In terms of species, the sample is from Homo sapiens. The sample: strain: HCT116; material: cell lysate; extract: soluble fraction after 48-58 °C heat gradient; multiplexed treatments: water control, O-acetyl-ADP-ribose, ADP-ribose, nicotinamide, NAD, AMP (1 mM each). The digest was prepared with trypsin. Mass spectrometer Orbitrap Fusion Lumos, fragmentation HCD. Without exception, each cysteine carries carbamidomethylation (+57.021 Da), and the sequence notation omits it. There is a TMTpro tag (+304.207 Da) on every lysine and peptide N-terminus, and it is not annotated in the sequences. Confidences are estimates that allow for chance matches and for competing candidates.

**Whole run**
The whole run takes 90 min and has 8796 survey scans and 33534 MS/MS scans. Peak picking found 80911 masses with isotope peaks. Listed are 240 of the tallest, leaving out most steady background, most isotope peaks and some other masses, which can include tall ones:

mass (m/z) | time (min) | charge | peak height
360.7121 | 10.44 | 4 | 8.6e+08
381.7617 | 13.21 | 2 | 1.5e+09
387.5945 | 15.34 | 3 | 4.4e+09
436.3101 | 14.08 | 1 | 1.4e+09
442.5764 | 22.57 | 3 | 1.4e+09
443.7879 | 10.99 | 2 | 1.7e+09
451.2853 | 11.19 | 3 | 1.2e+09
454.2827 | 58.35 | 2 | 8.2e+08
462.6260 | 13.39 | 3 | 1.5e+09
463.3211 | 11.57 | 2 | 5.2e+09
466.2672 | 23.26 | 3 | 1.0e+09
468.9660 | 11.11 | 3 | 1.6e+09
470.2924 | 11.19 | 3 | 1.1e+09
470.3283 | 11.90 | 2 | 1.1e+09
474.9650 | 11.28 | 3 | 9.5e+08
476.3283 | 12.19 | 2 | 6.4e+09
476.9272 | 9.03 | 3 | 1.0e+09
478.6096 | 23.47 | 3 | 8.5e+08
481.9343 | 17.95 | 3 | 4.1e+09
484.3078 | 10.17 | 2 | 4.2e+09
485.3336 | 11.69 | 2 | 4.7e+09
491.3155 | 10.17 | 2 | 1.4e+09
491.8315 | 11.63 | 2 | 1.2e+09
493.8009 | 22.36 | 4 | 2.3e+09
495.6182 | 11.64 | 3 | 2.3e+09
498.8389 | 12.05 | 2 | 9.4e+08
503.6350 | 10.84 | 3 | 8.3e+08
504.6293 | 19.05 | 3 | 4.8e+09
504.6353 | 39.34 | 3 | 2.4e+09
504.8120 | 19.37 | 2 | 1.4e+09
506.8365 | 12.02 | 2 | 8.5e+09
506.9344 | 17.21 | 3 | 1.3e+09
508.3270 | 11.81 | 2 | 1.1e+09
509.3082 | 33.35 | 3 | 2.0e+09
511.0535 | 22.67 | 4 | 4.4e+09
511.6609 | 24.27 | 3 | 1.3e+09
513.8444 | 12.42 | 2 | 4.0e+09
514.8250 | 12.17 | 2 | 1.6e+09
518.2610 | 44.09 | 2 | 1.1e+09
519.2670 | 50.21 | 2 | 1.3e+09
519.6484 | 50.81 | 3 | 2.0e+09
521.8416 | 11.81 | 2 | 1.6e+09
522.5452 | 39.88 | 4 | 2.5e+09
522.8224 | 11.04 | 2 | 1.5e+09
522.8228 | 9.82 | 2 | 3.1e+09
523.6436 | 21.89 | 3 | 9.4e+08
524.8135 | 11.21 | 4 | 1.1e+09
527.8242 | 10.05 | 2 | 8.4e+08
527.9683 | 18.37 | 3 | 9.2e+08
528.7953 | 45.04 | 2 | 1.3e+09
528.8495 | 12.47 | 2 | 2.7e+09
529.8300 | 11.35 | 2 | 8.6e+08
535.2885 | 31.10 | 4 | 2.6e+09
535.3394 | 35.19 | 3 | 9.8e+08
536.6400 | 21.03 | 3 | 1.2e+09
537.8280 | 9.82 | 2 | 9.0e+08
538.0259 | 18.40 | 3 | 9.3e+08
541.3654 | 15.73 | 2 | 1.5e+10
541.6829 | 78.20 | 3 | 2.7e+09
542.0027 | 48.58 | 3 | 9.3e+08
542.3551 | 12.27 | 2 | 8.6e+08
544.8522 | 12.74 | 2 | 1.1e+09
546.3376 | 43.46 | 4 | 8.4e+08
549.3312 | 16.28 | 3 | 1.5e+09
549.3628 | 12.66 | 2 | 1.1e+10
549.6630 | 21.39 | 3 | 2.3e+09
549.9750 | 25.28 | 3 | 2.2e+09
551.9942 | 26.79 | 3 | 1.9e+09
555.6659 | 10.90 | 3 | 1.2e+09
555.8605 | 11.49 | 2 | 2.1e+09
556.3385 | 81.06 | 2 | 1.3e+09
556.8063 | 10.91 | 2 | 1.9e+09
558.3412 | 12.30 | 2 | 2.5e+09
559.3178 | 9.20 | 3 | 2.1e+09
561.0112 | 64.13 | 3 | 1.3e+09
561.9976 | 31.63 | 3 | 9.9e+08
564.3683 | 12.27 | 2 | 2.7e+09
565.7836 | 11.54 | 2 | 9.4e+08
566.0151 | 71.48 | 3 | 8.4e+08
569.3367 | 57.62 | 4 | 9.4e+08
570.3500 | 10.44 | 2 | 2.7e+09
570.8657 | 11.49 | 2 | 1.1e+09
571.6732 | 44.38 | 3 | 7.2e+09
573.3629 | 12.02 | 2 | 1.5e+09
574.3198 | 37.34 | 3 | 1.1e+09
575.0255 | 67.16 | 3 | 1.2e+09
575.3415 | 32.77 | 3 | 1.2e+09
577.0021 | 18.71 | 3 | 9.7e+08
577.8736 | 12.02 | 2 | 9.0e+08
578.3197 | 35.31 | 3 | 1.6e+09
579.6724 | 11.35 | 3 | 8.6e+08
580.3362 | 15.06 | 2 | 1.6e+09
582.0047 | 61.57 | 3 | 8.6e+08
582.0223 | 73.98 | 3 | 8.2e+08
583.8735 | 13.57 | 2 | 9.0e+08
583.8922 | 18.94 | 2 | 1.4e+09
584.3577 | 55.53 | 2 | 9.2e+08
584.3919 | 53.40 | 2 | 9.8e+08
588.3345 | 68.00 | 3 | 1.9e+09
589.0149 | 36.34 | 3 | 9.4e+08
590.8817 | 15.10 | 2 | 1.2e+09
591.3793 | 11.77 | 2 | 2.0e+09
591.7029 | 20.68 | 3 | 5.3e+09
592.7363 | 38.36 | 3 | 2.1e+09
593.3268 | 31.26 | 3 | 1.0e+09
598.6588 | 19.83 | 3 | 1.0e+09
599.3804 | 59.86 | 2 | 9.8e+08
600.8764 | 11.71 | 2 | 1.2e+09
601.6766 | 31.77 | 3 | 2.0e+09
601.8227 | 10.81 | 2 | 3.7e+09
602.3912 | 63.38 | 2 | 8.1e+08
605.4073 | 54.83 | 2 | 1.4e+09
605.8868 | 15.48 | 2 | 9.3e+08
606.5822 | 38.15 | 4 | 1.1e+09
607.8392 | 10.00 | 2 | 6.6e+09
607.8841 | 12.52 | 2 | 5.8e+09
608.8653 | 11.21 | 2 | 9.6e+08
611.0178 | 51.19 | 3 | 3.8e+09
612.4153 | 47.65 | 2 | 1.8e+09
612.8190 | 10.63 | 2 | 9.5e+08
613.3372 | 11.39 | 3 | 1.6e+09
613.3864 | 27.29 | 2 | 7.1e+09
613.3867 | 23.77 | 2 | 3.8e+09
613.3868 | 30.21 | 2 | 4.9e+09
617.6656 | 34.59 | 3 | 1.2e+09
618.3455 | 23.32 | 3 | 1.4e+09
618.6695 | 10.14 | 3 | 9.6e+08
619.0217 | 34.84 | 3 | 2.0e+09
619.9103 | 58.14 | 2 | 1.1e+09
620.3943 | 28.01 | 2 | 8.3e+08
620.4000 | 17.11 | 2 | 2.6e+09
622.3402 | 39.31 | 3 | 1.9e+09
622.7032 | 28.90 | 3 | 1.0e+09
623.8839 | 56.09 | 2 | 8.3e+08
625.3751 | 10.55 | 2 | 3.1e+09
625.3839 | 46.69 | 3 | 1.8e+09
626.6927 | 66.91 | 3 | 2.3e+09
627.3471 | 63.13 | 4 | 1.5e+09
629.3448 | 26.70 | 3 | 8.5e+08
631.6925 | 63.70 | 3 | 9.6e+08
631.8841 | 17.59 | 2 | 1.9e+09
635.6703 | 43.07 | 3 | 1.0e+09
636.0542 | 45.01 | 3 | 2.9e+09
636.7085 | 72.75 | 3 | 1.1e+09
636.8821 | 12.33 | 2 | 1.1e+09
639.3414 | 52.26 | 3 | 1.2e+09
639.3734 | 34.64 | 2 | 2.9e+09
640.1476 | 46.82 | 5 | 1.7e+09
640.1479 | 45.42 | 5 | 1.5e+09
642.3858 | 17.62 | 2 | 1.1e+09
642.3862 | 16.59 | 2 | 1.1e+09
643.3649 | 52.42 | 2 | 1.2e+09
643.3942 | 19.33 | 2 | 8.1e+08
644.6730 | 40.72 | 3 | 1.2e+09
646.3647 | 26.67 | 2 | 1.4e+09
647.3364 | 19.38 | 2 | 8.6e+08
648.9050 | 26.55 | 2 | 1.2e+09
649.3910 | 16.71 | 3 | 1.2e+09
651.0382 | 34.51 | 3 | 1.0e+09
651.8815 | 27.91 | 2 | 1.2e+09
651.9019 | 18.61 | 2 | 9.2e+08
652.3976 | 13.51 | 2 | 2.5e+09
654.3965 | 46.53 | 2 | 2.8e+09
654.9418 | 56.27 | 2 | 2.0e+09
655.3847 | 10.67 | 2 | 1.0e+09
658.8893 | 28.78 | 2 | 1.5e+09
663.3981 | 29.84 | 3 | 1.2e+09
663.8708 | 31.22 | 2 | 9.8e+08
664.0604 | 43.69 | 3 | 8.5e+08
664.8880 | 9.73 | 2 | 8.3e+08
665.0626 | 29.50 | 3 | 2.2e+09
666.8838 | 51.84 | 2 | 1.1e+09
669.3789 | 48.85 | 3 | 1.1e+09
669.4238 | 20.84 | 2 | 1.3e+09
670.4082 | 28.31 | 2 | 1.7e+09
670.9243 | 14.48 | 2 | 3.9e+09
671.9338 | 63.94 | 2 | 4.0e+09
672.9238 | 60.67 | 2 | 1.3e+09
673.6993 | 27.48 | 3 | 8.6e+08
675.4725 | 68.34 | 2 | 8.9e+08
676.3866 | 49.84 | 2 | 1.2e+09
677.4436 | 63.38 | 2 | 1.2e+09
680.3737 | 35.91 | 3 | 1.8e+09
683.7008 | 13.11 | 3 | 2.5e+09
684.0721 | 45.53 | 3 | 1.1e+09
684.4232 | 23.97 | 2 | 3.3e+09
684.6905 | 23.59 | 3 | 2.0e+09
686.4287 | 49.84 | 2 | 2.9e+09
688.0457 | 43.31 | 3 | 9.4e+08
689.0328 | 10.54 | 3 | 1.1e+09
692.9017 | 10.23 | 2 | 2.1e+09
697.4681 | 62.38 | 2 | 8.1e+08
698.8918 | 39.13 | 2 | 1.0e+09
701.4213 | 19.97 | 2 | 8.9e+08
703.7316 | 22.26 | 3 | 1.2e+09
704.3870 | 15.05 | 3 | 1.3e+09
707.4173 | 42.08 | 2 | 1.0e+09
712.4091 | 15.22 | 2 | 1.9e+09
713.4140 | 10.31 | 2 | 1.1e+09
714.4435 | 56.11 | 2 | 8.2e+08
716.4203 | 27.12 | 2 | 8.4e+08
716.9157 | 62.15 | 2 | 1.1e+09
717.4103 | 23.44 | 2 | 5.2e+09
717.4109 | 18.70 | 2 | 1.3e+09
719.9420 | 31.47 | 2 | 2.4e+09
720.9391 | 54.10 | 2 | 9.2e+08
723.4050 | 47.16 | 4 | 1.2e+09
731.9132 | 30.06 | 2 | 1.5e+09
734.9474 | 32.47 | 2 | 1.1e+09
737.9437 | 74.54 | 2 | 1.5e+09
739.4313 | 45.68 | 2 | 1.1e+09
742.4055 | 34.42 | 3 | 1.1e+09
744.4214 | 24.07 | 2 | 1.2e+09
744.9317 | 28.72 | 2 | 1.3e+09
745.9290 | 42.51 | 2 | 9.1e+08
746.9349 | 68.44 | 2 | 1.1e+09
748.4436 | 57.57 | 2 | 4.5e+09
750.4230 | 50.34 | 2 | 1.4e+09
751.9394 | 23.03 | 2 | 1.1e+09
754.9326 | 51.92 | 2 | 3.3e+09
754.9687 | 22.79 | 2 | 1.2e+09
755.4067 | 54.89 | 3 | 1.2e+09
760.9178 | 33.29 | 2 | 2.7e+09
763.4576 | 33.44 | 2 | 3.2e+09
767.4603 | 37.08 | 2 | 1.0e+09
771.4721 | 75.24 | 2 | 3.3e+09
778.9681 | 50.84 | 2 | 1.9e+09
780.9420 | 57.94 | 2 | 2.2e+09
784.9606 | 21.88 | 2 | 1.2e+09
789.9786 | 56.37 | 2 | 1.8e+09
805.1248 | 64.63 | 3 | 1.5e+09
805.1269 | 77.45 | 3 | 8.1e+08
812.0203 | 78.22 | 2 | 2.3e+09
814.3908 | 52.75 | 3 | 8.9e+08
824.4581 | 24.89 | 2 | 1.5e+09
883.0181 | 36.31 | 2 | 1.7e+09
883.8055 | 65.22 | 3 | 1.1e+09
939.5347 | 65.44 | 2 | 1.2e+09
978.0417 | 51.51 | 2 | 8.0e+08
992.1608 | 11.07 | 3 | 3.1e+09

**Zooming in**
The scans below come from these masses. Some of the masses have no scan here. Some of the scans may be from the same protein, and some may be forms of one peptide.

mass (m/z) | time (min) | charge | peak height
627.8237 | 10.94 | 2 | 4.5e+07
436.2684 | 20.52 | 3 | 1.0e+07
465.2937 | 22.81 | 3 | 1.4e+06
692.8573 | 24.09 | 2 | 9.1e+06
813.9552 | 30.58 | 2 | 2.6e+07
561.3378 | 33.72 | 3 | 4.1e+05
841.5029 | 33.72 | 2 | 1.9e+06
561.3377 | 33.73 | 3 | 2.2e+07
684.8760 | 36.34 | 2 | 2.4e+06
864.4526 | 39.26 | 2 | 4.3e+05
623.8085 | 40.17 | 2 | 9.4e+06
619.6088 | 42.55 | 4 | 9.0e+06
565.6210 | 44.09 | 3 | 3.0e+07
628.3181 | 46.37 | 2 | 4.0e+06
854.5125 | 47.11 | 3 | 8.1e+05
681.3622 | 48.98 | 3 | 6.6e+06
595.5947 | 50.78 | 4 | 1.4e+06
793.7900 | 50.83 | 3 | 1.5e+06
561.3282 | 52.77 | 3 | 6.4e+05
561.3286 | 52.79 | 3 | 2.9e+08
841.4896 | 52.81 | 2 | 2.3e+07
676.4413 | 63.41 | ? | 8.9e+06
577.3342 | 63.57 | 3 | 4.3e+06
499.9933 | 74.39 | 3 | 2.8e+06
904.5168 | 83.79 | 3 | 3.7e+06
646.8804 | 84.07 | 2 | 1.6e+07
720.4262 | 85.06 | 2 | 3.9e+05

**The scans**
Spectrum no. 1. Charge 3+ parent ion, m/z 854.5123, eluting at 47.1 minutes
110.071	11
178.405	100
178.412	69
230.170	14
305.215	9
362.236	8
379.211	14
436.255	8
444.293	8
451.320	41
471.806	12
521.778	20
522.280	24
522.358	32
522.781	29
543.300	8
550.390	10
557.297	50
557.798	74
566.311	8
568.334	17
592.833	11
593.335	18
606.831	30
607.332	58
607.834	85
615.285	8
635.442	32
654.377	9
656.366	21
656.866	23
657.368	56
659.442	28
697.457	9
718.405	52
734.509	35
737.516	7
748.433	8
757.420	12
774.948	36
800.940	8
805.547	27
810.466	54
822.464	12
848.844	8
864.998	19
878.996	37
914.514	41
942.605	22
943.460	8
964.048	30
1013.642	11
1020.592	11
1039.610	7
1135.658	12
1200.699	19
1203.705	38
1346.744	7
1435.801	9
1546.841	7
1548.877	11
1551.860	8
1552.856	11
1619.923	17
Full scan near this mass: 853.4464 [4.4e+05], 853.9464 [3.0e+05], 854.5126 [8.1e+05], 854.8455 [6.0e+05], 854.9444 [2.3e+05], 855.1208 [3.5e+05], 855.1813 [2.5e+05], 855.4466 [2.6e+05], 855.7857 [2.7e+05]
Fragment matches:
- 451.32: y1 +K
- 522.36: y2 +A
- 635.44: y3 +L
- 734.51: y4 +V
- 805.55: y5 +A
- 942.61: y6 +H
- 471.81: y6++
- 1013.64: y7 +A
- 737.52: b1 +K
- 1135.66: b5
- 568.33: b5++
- 654.38: b7++ +TA
- 1435.80: b8 +Q
- 718.41: b8++
- 1548.88: b9 +L
- 774.95: b9++
- 1619.92: b10 +A
- 810.47: b10++
- 879.00: b11++ +H
- 914.51: b12++ +A
- 964.05: b13++ +V
- 1020.59: b14++ +L
- 848.84: p-NH3+++
- 379.21: internal-AHAV
- 110.07: imm H
- 305.22: whole tag
Rank 1: KGPEDTAQLAHAVLAK - 99%

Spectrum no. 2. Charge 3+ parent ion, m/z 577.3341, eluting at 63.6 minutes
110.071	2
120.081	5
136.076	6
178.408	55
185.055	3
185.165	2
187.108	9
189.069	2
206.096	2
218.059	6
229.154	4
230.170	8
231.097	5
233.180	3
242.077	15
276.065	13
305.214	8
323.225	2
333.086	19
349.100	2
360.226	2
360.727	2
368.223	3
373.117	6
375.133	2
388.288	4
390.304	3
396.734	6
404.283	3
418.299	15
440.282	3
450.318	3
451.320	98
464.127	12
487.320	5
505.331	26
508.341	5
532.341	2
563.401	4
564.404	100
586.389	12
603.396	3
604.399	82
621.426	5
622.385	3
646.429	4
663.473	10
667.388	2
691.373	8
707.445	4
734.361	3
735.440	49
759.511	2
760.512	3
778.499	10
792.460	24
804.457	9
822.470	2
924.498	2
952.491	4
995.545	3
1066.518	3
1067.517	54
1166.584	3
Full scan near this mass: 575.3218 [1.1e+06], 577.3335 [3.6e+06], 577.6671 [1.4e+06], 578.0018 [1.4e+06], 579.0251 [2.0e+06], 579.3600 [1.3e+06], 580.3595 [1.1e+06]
Fragment matches:
- 451.32: y1 +K
- 564.40: y2 +L
- 663.47: y3 +V
- 778.50: y4 +D
- 995.55: y6 +GC
- 418.30: b1 +L
- 505.33: b2 +S
- 604.40: b3 +V
- 735.44: b4 +M
- 792.46: b5 +G
- 952.49: b6 +C
- 1067.52: b7 +D
- 1166.58: b8 +V
- 487.32: b2-H2O
- 586.39: b3-H2O
- 390.30: a1
- 707.45: a4
- 924.50: a6
- 187.11: internal-SV
- 189.07: internal-MG
- 218.06: internal-GC
- 276.07: internal-CD
- 333.09: internal-GCD
- 349.10: internal-MGC
- 375.13: internal-CDV
- 464.13: internal-MGCD
- 305.21: whole tag
Rank 1: LSVMGCDVLK - 99%

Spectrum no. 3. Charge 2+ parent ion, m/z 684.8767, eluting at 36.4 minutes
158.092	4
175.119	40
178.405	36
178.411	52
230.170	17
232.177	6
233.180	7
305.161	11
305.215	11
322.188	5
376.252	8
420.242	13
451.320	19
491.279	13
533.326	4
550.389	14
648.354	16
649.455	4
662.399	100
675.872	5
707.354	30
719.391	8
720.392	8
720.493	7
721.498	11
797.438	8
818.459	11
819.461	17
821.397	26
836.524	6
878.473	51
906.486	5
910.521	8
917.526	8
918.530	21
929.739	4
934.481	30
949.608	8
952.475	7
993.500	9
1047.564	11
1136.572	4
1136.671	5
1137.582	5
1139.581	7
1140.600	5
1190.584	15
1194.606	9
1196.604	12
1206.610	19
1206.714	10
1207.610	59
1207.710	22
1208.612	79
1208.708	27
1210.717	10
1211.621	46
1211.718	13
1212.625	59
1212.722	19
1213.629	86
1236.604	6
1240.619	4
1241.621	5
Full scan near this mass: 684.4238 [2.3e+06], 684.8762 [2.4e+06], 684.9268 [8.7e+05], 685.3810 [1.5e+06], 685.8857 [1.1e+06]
Fragment matches:
- 175.12: y1 +R
- 322.19: y2 +F
- 662.40: y6
- 878.47: y8 +TD
- 993.50: y9 +D
- 376.25: b1 +A
- 491.28: b2 +D
- 707.35: b4 +TD
- 821.40: b6 +GG
- 934.48: b7 +L
- 1047.56: b8 +I
- 158.09: y1-NH3
- 305.16: y2-NH3
- 906.49: a7
- 675.87: p-H2O++
- 305.22: whole tag
Rank 1: ADTDGGLIFR - 99%

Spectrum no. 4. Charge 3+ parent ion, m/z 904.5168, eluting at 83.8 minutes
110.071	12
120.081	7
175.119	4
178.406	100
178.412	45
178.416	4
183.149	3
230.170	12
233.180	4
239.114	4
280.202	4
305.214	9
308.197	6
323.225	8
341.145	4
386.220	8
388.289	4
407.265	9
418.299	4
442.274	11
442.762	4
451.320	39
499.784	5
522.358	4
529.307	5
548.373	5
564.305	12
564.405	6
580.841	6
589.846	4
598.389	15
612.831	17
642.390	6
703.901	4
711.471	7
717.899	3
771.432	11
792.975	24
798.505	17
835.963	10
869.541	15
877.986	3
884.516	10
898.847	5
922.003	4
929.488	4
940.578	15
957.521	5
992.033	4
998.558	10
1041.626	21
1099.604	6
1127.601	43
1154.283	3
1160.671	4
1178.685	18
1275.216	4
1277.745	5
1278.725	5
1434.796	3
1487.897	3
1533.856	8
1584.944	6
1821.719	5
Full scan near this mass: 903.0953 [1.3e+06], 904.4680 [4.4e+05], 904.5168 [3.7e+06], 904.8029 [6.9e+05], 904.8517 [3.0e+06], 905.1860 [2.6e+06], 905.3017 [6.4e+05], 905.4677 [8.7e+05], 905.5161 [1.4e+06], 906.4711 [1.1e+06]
Fragment matches:
- 451.32: y1 +K
- 598.39: y2 +F
- 711.47: y3 +L
- 798.51: y4 +S
- 869.54: y5 +A
- 940.58: y6 +A
- 1041.63: y7 +T
- 1178.69: y8 +H
- 589.85: y8++
- 1277.75: y9 +V
- 1487.90: y11 +PL
- 1584.94: y12 +P
- 792.98: y12++
- 442.27: b1 +H
- 529.31: b2 +S
- 642.39: b3 +I
- 771.43: b4 +E
- 386.22: b4++
- 884.52: b5 +L
- 442.76: b5++
- 998.56: b6 +N
- 499.78: b6++
- 1127.60: b7 +E
- 564.31: b7++
- 612.83: b8++ +P
- 1434.80: b10 +PL
- 717.90: b10++
- 1533.86: b11 +V
- 835.96: b12++ +H
- 922.00: b14++ +TA
- 957.52: b15++ +A
- 1160.67: y8-H2O
- 580.84: y8-H2O++
- 992.03: b16-H2O++
- 1099.60: a7
- 898.85: p-NH3+++
- 239.11: internal-HT
- 308.20: internal-PPL
- 341.15: internal-NEP
- 407.27: internal-PPLV
- 110.07: imm H
- 120.08: imm F
- 305.21: whole tag
Rank 1: HSIELNEPPLVHTAASLFK - 99%

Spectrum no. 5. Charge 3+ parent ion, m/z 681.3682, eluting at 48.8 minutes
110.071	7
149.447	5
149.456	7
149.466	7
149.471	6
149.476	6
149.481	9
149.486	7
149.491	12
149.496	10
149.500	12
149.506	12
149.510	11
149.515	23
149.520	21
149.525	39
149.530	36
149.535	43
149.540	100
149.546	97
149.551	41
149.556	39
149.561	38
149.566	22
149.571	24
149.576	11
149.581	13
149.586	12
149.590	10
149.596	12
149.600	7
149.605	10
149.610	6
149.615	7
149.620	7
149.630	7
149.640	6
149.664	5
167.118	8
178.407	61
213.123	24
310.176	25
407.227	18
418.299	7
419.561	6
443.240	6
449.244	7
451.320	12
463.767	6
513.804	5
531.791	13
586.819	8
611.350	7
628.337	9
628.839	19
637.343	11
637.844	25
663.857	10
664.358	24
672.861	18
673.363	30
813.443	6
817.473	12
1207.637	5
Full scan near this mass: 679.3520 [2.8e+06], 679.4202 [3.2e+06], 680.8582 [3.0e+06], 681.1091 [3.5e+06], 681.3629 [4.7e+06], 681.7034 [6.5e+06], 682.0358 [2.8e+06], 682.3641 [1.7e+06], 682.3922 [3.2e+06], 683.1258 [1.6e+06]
Fragment matches: nothing assigned
Rank 1: unknown

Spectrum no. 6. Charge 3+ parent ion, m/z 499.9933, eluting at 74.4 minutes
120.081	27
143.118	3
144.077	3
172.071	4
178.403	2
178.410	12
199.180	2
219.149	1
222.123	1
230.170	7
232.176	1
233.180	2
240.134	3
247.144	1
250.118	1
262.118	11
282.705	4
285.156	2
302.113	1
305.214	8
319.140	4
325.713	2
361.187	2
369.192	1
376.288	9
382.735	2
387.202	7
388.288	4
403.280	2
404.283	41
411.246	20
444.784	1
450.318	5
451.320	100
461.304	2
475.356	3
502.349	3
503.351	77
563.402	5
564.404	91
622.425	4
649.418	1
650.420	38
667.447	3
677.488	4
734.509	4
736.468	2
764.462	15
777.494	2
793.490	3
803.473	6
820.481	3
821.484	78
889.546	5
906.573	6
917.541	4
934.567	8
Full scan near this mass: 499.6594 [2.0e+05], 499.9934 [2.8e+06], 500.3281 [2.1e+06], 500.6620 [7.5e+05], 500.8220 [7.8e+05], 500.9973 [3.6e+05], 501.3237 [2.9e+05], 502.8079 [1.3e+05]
Fragment matches:
- 451.32: y1 +K
- 564.40: y2 +L
- 282.71: y2++
- 677.49: y3 +L
- 734.51: y4 +G
- 404.28: b1 +V
- 503.35: b2 +V
- 650.42: b3 +F
- 764.46: b4 +N
- 821.48: b5 +G
- 934.57: b6 +L
- 803.47: b5-H2O
- 917.54: b6-NH3
- 376.29: a1
- 475.36: a2
- 622.43: a3
- 736.47: a4
- 793.49: a5
- 906.57: a6
- 144.08: internal-NG-CO
- 172.07: internal-NG
- 219.15: internal-VF-CO
- 247.14: internal-VF
- 262.12: internal-FN
- 285.16: internal-NGL
- 319.14: internal-FNG
- 361.19: internal-VFN
- 120.08: imm F
- 305.21: whole tag
Rank 1: VVFNGLLK - 99%

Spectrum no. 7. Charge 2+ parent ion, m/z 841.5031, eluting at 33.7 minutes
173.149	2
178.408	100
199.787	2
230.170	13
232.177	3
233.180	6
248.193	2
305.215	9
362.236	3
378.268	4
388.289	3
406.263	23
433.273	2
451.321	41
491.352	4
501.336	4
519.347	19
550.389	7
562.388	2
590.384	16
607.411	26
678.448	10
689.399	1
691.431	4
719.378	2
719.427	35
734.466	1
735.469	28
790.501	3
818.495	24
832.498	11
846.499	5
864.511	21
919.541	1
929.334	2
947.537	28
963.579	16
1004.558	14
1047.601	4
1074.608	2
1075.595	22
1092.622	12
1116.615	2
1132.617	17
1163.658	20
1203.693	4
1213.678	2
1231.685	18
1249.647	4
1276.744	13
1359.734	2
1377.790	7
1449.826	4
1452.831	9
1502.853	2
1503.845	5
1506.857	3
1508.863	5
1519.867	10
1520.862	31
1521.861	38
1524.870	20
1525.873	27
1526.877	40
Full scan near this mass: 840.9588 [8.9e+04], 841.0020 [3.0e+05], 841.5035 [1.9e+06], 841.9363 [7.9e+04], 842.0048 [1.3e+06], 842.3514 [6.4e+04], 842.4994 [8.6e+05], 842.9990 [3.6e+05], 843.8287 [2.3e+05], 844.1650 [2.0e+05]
Fragment matches:
- 451.32: y1 +K
- 550.39: y2 +V
- 607.41: y3 +G
- 678.45: y4 +A
- 735.47: y5 +G
- 864.51: y6 +E
- 963.58: y7 +V
- 1092.62: y8 +E
- 1163.66: y9 +A
- 1276.74: y10 +I
- 406.26: b1 +T
- 519.35: b2 +I
- 590.38: b3 +A
- 719.43: b4 +E
- 818.50: b5 +V
- 947.54: b6 +E
- 1004.56: b7 +G
- 1075.60: b8 +A
- 1132.62: b9 +G
- 1231.69: b10 +V
- 846.50: y6-H2O
- 1074.61: y8-H2O
- 501.34: b2-H2O
- 1213.68: b10-H2O
- 378.27: a1
- 491.35: a2
- 562.39: a3
- 691.43: a4
- 790.50: a5
- 919.54: a6
- 1047.60: a8
- 1203.69: a10
- 832.50: p-H2O++
- 305.22: whole tag
Rank 1: TIAEVEGAGVK - 99%

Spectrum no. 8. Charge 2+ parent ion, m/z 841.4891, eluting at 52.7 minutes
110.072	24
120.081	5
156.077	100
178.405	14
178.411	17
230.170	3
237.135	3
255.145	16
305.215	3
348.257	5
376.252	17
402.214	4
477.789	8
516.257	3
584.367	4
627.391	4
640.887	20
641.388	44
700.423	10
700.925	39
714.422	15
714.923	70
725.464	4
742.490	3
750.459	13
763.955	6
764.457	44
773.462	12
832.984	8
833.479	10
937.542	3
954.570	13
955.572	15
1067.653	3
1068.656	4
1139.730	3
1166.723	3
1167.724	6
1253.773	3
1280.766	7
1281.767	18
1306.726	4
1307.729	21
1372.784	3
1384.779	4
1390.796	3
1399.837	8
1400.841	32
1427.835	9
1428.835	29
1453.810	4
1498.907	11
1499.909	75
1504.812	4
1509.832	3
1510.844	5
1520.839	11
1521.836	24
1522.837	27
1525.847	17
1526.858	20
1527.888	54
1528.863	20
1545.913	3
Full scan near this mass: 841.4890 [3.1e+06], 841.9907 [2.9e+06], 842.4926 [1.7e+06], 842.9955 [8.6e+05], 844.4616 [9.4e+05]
Fragment matches:
- 156.08: y1 +H
- 255.15: y2 +V
- 402.21: y3 +F
- 516.26: y4 +N
- 1306.73: y11
- 376.25: b1 +A
- 742.49: b4 +PIR
- 954.57: b6 +PD
- 477.79: b6++
- 1067.65: b7 +I
- 1166.72: b8 +V
- 1280.77: b9 +N
- 640.89: b9++
- 1427.84: b10 +F
- 714.42: b10++
- 763.96: b11++ +V
- 237.14: y2-H2O
- 725.46: b4-NH3
- 937.54: b6-NH3
- 348.26: a1
- 1399.84: a10
- 832.98: p-NH3++
- 110.07: imm H
- 120.08: imm F
- 305.22: whole tag
- 833.48: p-NH3++ iso1
- 955.57: b6 iso1
Rank 1: APIRPDIVNFVH - 99%

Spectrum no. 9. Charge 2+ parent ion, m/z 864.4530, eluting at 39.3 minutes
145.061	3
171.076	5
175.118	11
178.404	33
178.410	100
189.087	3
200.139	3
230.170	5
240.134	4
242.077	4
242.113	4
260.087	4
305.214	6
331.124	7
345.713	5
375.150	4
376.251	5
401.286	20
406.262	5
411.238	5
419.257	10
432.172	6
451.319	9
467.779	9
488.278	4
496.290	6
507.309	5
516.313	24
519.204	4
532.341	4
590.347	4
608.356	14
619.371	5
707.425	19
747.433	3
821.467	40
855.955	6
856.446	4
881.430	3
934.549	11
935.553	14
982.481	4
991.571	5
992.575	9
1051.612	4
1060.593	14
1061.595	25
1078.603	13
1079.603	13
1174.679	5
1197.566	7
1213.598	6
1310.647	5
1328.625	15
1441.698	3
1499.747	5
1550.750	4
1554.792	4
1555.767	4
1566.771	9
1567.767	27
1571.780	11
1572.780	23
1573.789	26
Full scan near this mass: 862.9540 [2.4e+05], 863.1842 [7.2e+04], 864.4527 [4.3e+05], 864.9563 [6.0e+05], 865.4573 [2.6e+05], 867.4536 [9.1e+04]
Fragment matches:
- 406.26: b1 +T
- 507.31: b2 +T
- 608.36: b3 +T
- 707.43: b4 +V
- 821.47: b5 +N
- 934.55: b6 +I
- 991.57: b7 +G
- 1078.60: b8 +S
- 145.06: y2-H2O
- 260.09: y3-H2O
- 331.12: y4-H2O
- 432.17: y5-H2O
- 519.20: y6-H2O
- 590.35: b3-H2O
- 1060.59: b8-H2O
- 375.15: internal-STAD
- 305.21: whole tag
- 1079.60: b8 iso1
Rank 1: TTTVNIGSISTADGS - 99%

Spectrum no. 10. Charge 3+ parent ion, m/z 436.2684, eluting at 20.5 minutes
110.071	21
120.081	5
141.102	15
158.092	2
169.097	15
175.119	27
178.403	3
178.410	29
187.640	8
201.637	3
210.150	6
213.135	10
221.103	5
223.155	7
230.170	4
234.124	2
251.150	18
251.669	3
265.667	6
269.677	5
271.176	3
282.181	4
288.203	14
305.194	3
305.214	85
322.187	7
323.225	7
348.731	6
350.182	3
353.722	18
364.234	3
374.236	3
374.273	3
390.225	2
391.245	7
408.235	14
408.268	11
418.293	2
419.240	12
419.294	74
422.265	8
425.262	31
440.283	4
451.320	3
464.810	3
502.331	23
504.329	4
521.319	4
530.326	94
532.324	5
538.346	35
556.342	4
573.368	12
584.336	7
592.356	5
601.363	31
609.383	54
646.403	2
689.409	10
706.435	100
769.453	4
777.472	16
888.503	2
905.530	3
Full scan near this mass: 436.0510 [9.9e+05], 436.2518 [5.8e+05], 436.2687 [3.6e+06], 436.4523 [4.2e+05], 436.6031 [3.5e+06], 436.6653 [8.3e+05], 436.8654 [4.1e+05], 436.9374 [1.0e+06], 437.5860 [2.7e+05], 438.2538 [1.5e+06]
Fragment matches:
- 175.12: y1 +R
- 288.20: y2 +L
- 425.26: y3 +H
- 213.14: y3++
- 538.35: y4 +L
- 269.68: y4++
- 609.38: y5 +A
- 305.19: y5++
- 706.44: y6 +P
- 353.72: y6++
- 777.47: y7 +A
- 905.53: y8 +Q
- 530.33: b2 +PQ
- 601.36: b3 +A
- 769.45: b5 +PA
- 158.09: y1-NH3
- 271.18: y2-NH3
- 408.24: y3-NH3
- 521.32: y4-NH3
- 592.36: y5-NH3
- 689.41: y6-NH3
- 888.50: y8-NH3
- 584.34: b3-NH3
- 374.27: a1
- 502.33: a2
- 573.37: a3
- 141.10: internal-AP-CO
- 169.10: internal-AP
- 223.16: internal-LH-CO
- 251.15: internal-LH
- 282.18: internal-PAL
- 322.19: internal-ALH
- 364.23: internal-LHL
- 419.24: internal-PALH
- 532.32: internal-PALHL
- 110.07: imm H
- 305.21: whole tag
Rank 1: PQAPALHLR - 99%

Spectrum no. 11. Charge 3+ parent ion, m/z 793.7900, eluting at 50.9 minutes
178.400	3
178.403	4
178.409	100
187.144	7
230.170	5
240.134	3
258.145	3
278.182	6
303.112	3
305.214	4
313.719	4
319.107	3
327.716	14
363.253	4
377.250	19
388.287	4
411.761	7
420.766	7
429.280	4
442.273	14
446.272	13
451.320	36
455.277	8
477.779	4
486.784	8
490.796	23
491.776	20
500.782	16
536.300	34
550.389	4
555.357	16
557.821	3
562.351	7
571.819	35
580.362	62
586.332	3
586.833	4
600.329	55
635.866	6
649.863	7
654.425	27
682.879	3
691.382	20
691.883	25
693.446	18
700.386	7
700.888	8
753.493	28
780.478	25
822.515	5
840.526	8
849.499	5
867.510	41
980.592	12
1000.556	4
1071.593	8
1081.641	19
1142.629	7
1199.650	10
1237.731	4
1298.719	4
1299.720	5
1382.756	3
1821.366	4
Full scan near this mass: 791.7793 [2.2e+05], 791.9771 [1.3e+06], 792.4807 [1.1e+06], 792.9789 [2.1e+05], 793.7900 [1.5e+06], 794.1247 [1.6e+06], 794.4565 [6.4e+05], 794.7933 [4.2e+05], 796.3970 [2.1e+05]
Fragment matches:
- 451.32: y1 +K
- 580.36: y2 +E
- 693.45: y3 +I
- 780.48: y4 +S
- 867.51: y5 +S
- 980.59: y6 +I
- 490.80: y6++
- 1081.64: y7 +T
- 1237.73: y9 +GV
- 442.27: b1 +H
- 555.36: b2 +I
- 278.18: b2++
- 654.43: b3 +V
- 327.72: b3++
- 753.49: b4 +V
- 377.25: b4++
- 840.53: b5 +S
- 420.77: b5++
- 1000.56: b6 +C
- 500.78: b6++
- 1071.59: b7 +A
- 536.30: b7++
- 1142.63: b8 +A
- 571.82: b8++
- 1199.65: b9 +G
- 600.33: b9++
- 1298.72: b10 +V
- 649.86: b10++
- 700.39: b11++ +T
- 562.35: y2-H2O
- 849.50: y5-H2O
- 822.52: b5-H2O
- 411.76: b5-H2O++
- 491.78: b6-H2O++
- 691.38: b11-H2O++
- 240.13: internal-GVT-H2O
- 258.15: internal-GVT
- 303.11: internal-CAA
- 319.11: internal-SCA
- 305.21: whole tag
- 691.88: b11-H2O++ iso1
- 700.89: b11++ iso1
- 1299.72: b10 iso1
Rank 1: HIVVSCAAGVTISSIEK - 99%

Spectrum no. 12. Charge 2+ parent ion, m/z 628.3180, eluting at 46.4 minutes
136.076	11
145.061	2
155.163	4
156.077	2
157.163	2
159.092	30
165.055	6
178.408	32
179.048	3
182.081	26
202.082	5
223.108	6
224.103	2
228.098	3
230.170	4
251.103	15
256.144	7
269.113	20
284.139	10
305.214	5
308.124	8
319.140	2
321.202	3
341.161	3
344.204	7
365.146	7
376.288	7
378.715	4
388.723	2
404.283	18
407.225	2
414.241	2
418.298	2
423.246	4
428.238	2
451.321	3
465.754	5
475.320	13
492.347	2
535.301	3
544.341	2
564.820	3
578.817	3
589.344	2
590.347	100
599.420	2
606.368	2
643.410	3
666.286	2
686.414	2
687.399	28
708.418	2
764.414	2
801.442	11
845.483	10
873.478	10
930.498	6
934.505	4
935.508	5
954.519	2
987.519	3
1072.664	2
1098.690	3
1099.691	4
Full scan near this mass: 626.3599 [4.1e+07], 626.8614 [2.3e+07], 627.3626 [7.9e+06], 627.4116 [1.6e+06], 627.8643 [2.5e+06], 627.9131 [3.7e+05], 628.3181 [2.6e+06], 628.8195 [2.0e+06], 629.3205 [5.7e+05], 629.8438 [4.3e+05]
Fragment matches:
- 182.08: y1 +Y
- 269.11: y2 +S
- 666.29: y6
- 404.28: b1 +V
- 475.32: b2 +A
- 590.35: b3 +D
- 687.40: b4 +P
- 873.48: b5 +W
- 930.50: b6 +G
- 987.52: b7 +G
- 251.10: y2-H2O
- 308.12: y3-H2O
- 365.15: y4-H2O
- 376.29: a1
- 845.48: a5
- 145.06: internal-GS
- 202.08: internal-GGS
- 256.14: internal-PW-CO
- 284.14: internal-PW
- 341.16: internal-PWG
- 136.08: imm Y
- 159.09: imm W
- 305.21: whole tag
Rank 1: VADPWGGSY - 99%

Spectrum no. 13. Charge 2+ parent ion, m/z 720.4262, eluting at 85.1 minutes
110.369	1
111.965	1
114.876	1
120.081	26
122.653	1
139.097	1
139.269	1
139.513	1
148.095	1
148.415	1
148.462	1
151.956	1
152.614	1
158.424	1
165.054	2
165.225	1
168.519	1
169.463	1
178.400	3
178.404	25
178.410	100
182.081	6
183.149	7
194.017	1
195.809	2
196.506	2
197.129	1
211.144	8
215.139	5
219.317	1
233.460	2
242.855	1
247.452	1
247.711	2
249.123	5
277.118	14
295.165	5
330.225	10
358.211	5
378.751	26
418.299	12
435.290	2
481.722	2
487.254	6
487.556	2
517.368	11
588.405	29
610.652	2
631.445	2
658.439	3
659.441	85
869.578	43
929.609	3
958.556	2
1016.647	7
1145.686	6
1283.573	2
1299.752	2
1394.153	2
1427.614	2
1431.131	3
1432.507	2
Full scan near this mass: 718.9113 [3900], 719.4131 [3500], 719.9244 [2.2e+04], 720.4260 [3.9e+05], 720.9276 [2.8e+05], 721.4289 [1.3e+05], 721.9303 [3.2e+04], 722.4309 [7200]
Fragment matches:
- 182.08: y1 +Y
- 295.17: y2 +L
- 418.30: b1 +L
- 517.37: b2 +V
- 588.41: b3 +A
- 659.44: b4 +A
- 869.58: b6 +PL
- 1016.65: b7 +F
- 1145.69: b8 +E
- 631.45: a4
- 183.15: internal-PL-CO
- 211.14: internal-PL
- 249.12: internal-FE-CO
- 277.12: internal-FE
- 358.21: internal-PLF
- 487.25: internal-PLFE
- 120.08: imm F
Rank 1: LVAAPLFELY - 99%

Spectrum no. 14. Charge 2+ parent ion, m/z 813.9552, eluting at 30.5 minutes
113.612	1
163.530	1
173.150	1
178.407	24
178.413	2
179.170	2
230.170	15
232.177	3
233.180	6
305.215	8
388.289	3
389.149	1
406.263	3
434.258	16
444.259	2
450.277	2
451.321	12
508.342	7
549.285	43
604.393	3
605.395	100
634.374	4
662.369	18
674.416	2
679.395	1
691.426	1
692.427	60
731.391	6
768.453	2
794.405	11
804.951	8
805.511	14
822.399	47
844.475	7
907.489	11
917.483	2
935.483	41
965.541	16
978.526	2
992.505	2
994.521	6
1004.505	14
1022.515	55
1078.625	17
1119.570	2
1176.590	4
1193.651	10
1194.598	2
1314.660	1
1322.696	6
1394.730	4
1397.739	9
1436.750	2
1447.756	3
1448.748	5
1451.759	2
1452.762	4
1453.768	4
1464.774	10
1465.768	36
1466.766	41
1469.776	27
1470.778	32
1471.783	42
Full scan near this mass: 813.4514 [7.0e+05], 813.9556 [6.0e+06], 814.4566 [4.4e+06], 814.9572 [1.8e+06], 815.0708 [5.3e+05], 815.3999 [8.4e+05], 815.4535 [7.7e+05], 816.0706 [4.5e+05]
Fragment matches:
- 451.32: y1 +K
- 508.34: y2 +G
- 605.40: y3 +P
- 692.43: y4 +S
- 805.51: y5 +I
- 965.54: y6 +C
- 1078.63: y7 +L
- 1193.65: y8 +D
- 434.26: b1 +E
- 549.29: b2 +D
- 662.37: b3 +L
- 822.40: b4 +C
- 935.48: b5 +I
- 1022.52: b6 +S
- 1119.57: b7 +P
- 1176.59: b8 +G
- 674.42: y4-H2O
- 1004.51: b6-H2O
- 406.26: a1
- 634.37: a3
- 794.41: a4
- 907.49: a5
- 994.52: a6
- 804.95: p-H2O++
- 389.15: internal-DLC
- 305.22: whole tag
Rank 1: EDLCISPGK - 99%

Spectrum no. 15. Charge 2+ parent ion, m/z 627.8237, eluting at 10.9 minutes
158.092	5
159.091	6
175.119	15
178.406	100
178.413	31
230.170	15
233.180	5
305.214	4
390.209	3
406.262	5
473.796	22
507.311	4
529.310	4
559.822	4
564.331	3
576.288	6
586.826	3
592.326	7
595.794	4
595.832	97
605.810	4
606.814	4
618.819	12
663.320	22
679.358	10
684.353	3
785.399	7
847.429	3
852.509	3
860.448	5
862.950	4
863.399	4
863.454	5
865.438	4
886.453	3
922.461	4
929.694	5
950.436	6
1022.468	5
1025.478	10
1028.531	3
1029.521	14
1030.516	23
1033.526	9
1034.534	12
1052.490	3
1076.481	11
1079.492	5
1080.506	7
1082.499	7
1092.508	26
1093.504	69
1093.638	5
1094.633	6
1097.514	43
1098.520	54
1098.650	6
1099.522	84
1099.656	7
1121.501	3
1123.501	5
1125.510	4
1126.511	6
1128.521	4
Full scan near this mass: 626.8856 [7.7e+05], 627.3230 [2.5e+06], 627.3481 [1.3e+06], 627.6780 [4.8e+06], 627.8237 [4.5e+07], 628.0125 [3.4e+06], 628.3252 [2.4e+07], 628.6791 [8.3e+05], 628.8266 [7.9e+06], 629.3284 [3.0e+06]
Fragment matches:
- 175.12: y1 +R
- 390.21: y4 +GTG
- 576.29: y5 +W
- 663.32: y6 +S
- 863.40: y8 +AE
- 592.33: b3 +SAE
- 679.36: b4 +S
- 865.44: b5 +W
- 922.46: b6 +G
- 158.09: y1-NH3
- 847.43: b5-H2O
- 564.33: a3
- 618.82: p-H2O++
- 159.09: imm W
- 305.21: whole tag
Rank 1: SAESWGTGR - 85%; else anything else - 15%

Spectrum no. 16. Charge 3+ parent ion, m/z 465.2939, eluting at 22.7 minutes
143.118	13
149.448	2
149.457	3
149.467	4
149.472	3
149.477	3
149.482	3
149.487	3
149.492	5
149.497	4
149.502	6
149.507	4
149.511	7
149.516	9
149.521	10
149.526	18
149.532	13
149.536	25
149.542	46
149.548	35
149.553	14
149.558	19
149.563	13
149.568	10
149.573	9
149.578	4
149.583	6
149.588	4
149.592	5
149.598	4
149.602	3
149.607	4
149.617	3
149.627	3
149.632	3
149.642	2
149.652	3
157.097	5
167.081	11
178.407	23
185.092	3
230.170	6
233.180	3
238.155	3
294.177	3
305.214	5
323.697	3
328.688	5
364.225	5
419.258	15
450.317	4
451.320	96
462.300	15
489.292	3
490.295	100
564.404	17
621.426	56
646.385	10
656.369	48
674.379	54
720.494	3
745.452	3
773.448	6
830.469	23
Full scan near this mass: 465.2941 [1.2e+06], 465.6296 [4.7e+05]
Fragment matches: nothing assigned
Rank 1: unidentified

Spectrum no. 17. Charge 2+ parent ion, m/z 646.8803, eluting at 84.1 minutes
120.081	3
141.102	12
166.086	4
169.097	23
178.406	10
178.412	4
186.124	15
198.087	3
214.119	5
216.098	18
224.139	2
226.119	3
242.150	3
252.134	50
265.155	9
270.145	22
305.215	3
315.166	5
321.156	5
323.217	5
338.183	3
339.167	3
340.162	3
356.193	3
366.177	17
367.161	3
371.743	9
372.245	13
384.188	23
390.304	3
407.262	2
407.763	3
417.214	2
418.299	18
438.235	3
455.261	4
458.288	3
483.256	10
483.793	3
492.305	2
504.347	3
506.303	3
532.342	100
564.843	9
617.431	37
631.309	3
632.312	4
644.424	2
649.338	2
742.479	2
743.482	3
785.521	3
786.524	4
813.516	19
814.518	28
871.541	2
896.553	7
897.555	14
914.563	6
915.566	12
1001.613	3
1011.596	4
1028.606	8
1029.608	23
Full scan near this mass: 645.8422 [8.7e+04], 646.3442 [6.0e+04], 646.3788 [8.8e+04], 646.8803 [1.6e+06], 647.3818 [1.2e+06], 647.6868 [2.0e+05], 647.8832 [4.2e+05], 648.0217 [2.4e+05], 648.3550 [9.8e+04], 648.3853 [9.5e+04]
Fragment matches:
- 166.09: y1 +F
- 265.16: y2 +V
- 418.30: b1 +L
- 532.34: b2 +N
- 742.48: b4 +IP
- 813.52: b5 +A
- 914.56: b6 +T
- 1028.61: b7 +N
- 631.31: y6-NH3
- 896.55: b6-H2O
- 390.30: a1
- 504.35: a2
- 617.43: a3
- 785.52: a5
- 252.13: internal-PAT-H2O
- 270.15: internal-PAT
- 315.17: internal-TNV
- 384.19: internal-PATN
- 483.26: internal-PATNV
- 120.08: imm F
- 305.22: whole tag
Rank 1: LNIPATNVF - 99%

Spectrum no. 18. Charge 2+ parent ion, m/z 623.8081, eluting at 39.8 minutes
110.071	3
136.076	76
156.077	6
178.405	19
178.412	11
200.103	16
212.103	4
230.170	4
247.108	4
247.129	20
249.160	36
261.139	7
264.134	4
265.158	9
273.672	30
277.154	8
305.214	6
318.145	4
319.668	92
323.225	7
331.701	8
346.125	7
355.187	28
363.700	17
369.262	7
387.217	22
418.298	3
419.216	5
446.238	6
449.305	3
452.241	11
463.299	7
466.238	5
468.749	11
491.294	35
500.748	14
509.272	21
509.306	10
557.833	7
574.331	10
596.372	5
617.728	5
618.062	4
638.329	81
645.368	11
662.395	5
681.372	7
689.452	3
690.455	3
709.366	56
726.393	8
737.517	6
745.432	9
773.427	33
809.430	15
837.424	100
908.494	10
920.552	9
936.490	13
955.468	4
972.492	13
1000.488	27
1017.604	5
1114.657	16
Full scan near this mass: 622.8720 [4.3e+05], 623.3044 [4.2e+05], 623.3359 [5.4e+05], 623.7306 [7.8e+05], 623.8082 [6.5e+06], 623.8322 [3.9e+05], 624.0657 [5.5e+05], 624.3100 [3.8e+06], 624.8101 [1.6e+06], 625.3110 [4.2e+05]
Fragment matches:
- 247.13: y2 +ID
- 491.29: b1 +W
- 638.33: b2 +M(ox)
- 709.37: b3 +A
- 837.42: b4 +Q
- 1000.49: b5 +Y
- 574.33: b2-CH4SO
- 645.37: b3-CH4SO
- 773.43: b4-CH4SO
- 936.49: b5-CH4SO
- 463.30: a1
- 681.37: a3
- 809.43: a4
- 972.49: a5
- 136.08: imm Y
- 305.21: whole tag
Rank 1: WM(ox)AQYID - 95%

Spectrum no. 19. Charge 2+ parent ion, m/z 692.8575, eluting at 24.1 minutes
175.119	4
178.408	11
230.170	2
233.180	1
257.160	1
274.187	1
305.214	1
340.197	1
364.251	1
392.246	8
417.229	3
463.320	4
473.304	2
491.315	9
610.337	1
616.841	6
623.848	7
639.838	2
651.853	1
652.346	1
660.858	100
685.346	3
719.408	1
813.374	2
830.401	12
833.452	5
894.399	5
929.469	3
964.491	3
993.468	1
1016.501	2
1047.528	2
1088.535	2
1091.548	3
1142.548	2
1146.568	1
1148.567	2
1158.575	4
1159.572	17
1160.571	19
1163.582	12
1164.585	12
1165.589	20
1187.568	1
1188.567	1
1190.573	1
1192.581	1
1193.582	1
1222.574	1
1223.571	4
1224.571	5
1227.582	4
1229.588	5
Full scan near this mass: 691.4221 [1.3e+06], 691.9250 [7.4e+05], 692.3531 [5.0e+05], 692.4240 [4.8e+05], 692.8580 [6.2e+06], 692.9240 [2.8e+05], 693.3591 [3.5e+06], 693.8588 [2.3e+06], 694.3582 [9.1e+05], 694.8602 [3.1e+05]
Fragment matches:
- 175.12: y1 +R
- 274.19: y2 +V
- 894.40: y8
- 993.47: y9 +V
- 392.25: b1 +S
- 491.32: b2 +V
- 719.41: b4 +PM
- 833.45: b6 +GG
- 964.49: b7 +M
- 257.16: y2-NH3
- 830.40: y8-CH4SO
- 929.47: y9-CH4SO
- 473.30: b2-H2O
- 1047.53: b8-CH4SO
- 1192.58: b9-H2O
- 364.25: a1
- 463.32: a2
- 660.86: p-CH4SO++
- 305.21: whole tag
- 1193.58: b9-H2O iso1
Rank 1: SVPMGGMM(ox)VR - 85%; else anything else - 15%

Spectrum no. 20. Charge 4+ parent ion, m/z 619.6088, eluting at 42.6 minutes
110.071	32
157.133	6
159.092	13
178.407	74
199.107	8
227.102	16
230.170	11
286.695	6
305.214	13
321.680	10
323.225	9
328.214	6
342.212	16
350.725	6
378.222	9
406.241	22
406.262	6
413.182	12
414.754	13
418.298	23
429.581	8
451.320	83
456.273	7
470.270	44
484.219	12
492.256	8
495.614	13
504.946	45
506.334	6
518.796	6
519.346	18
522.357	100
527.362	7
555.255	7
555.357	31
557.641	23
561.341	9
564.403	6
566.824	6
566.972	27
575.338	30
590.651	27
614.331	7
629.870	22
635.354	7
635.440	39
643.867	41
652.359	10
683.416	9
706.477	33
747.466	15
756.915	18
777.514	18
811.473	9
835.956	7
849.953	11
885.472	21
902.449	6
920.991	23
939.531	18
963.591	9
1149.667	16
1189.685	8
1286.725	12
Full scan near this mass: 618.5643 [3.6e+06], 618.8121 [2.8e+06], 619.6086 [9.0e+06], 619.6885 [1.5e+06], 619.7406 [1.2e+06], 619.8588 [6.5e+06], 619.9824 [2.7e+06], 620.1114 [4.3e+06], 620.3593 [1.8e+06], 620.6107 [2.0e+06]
Fragment matches:
- 451.32: y1 +K
- 522.36: y2 +A
- 635.44: y3 +L
- 706.48: y4 +A
- 777.51: y5 +A
- 963.59: y6 +W
- 1189.69: y8 +PE
- 418.30: b1 +L
- 555.36: b2 +H
- 683.42: b3 +Q
- 342.21: b3++
- 811.47: b4 +Q
- 406.24: b4++
- 939.53: b5 +Q
- 470.27: b5++
- 518.80: b6++ +P
- 1149.67: b7 +L
- 575.34: b7++
- 1286.73: b8 +H
- 643.87: b8++
- 429.58: b8+++
- 756.92: b10++ +PE
- 504.95: b10+++
- 849.95: b11++ +W
- 566.97: b11+++
- 885.47: b12++ +A
- 590.65: b12+++
- 920.99: b13++ +A
- 614.33: b13+++
- 566.82: b7-NH3++
- 635.35: b8-NH3++
- 527.36: a2
- 199.11: internal-PE-CO
- 227.10: internal-PE
- 413.18: internal-PEW
- 484.22: internal-PEWA
- 555.26: internal-PEWAA
- 110.07: imm H
- 159.09: imm W
- 305.21: whole tag
Rank 1: LHQQQPLHPEWAALAK - 99%

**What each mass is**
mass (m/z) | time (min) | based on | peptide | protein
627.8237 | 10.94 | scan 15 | SAESWGTGR | RPL4
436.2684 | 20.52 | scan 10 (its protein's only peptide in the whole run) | PQAPALHLR | GDF15 (rests on one peptide)
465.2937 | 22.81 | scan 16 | unassigned | -
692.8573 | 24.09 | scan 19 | SVPMGGMM(ox)VR | PSMB6
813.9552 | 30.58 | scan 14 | EDLCISPGK | EXOSC8
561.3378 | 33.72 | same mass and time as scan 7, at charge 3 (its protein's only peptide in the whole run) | TIAEVEGAGVK | ARRDC1 (rests on one peptide)
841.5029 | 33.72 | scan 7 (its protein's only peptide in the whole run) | TIAEVEGAGVK | ARRDC1 (rests on one peptide)
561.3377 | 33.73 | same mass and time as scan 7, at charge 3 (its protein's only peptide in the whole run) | TIAEVEGAGVK | ARRDC1 (rests on one peptide)
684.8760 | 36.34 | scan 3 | ADTDGGLIFR | MELTF
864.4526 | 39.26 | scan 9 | TTTVNIGSISTADGS | EXOSC8
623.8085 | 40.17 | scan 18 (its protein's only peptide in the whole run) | WM(ox)AQYID | SAR1B (rests on one peptide)
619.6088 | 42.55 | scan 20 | LHQQQPLHPEWAALAK | MMUT
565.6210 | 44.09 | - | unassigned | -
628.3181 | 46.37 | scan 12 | VADPWGGSY | MMUT
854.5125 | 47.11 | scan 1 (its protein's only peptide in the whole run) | KGPEDTAQLAHAVLAK | STXBP2 (rests on one peptide)
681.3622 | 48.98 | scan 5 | unassigned | -
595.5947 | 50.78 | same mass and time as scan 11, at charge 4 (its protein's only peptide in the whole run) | HIVVSCAAGVTISSIEK | PYCR1 (rests on one peptide)
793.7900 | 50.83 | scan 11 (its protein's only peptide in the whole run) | HIVVSCAAGVTISSIEK | PYCR1 (rests on one peptide)
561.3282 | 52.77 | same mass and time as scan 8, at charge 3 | APIRPDIVNFVH | RPL4
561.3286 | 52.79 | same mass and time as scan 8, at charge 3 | APIRPDIVNFVH | RPL4
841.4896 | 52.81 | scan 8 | APIRPDIVNFVH | RPL4
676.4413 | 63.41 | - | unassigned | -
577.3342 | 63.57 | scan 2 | LSVMGCDVLK | MELTF
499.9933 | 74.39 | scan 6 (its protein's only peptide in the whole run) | VVFNGLLK | PRKCE (rests on one peptide)
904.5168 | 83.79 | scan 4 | HSIELNEPPLVHTAASLFK | PSMB6
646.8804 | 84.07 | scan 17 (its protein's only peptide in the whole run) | LNIPATNVF | PSPH (rests on one peptide)
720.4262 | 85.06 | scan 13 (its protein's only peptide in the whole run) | LVAAPLFELY | NUDT21 (rests on one peptide)

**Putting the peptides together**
- Scans 2 and 3: 2 peptides of Melanotransferrin (MELTF, P08582). These scans cover residues 153-162 and 285-294 of its 738 residues.
- Scans 4 and 19: 2 peptides of Proteasome subunit beta type-6 (PSMB6, P28072). These scans cover residues 100-118 and 147-156 of its 239 residues.
- Scans 8 and 15: 2 peptides of Large ribosomal subunit protein uL4 (RPL4, P36578). These scans cover residues 30-41 and 63-71 of its 427 residues.
- Scans 9 and 14: 2 peptides of Exosome complex component RRP43 (EXOSC8, Q96B26). These scans cover residues 34-48 and 122-130 of its 276 residues.
- Scans 12 and 20: 2 peptides of Methylmalonyl-CoA mutase, mitochondrial (MMUT, P22033). These scans cover residues 33-48 and 421-429 of its 750 residues.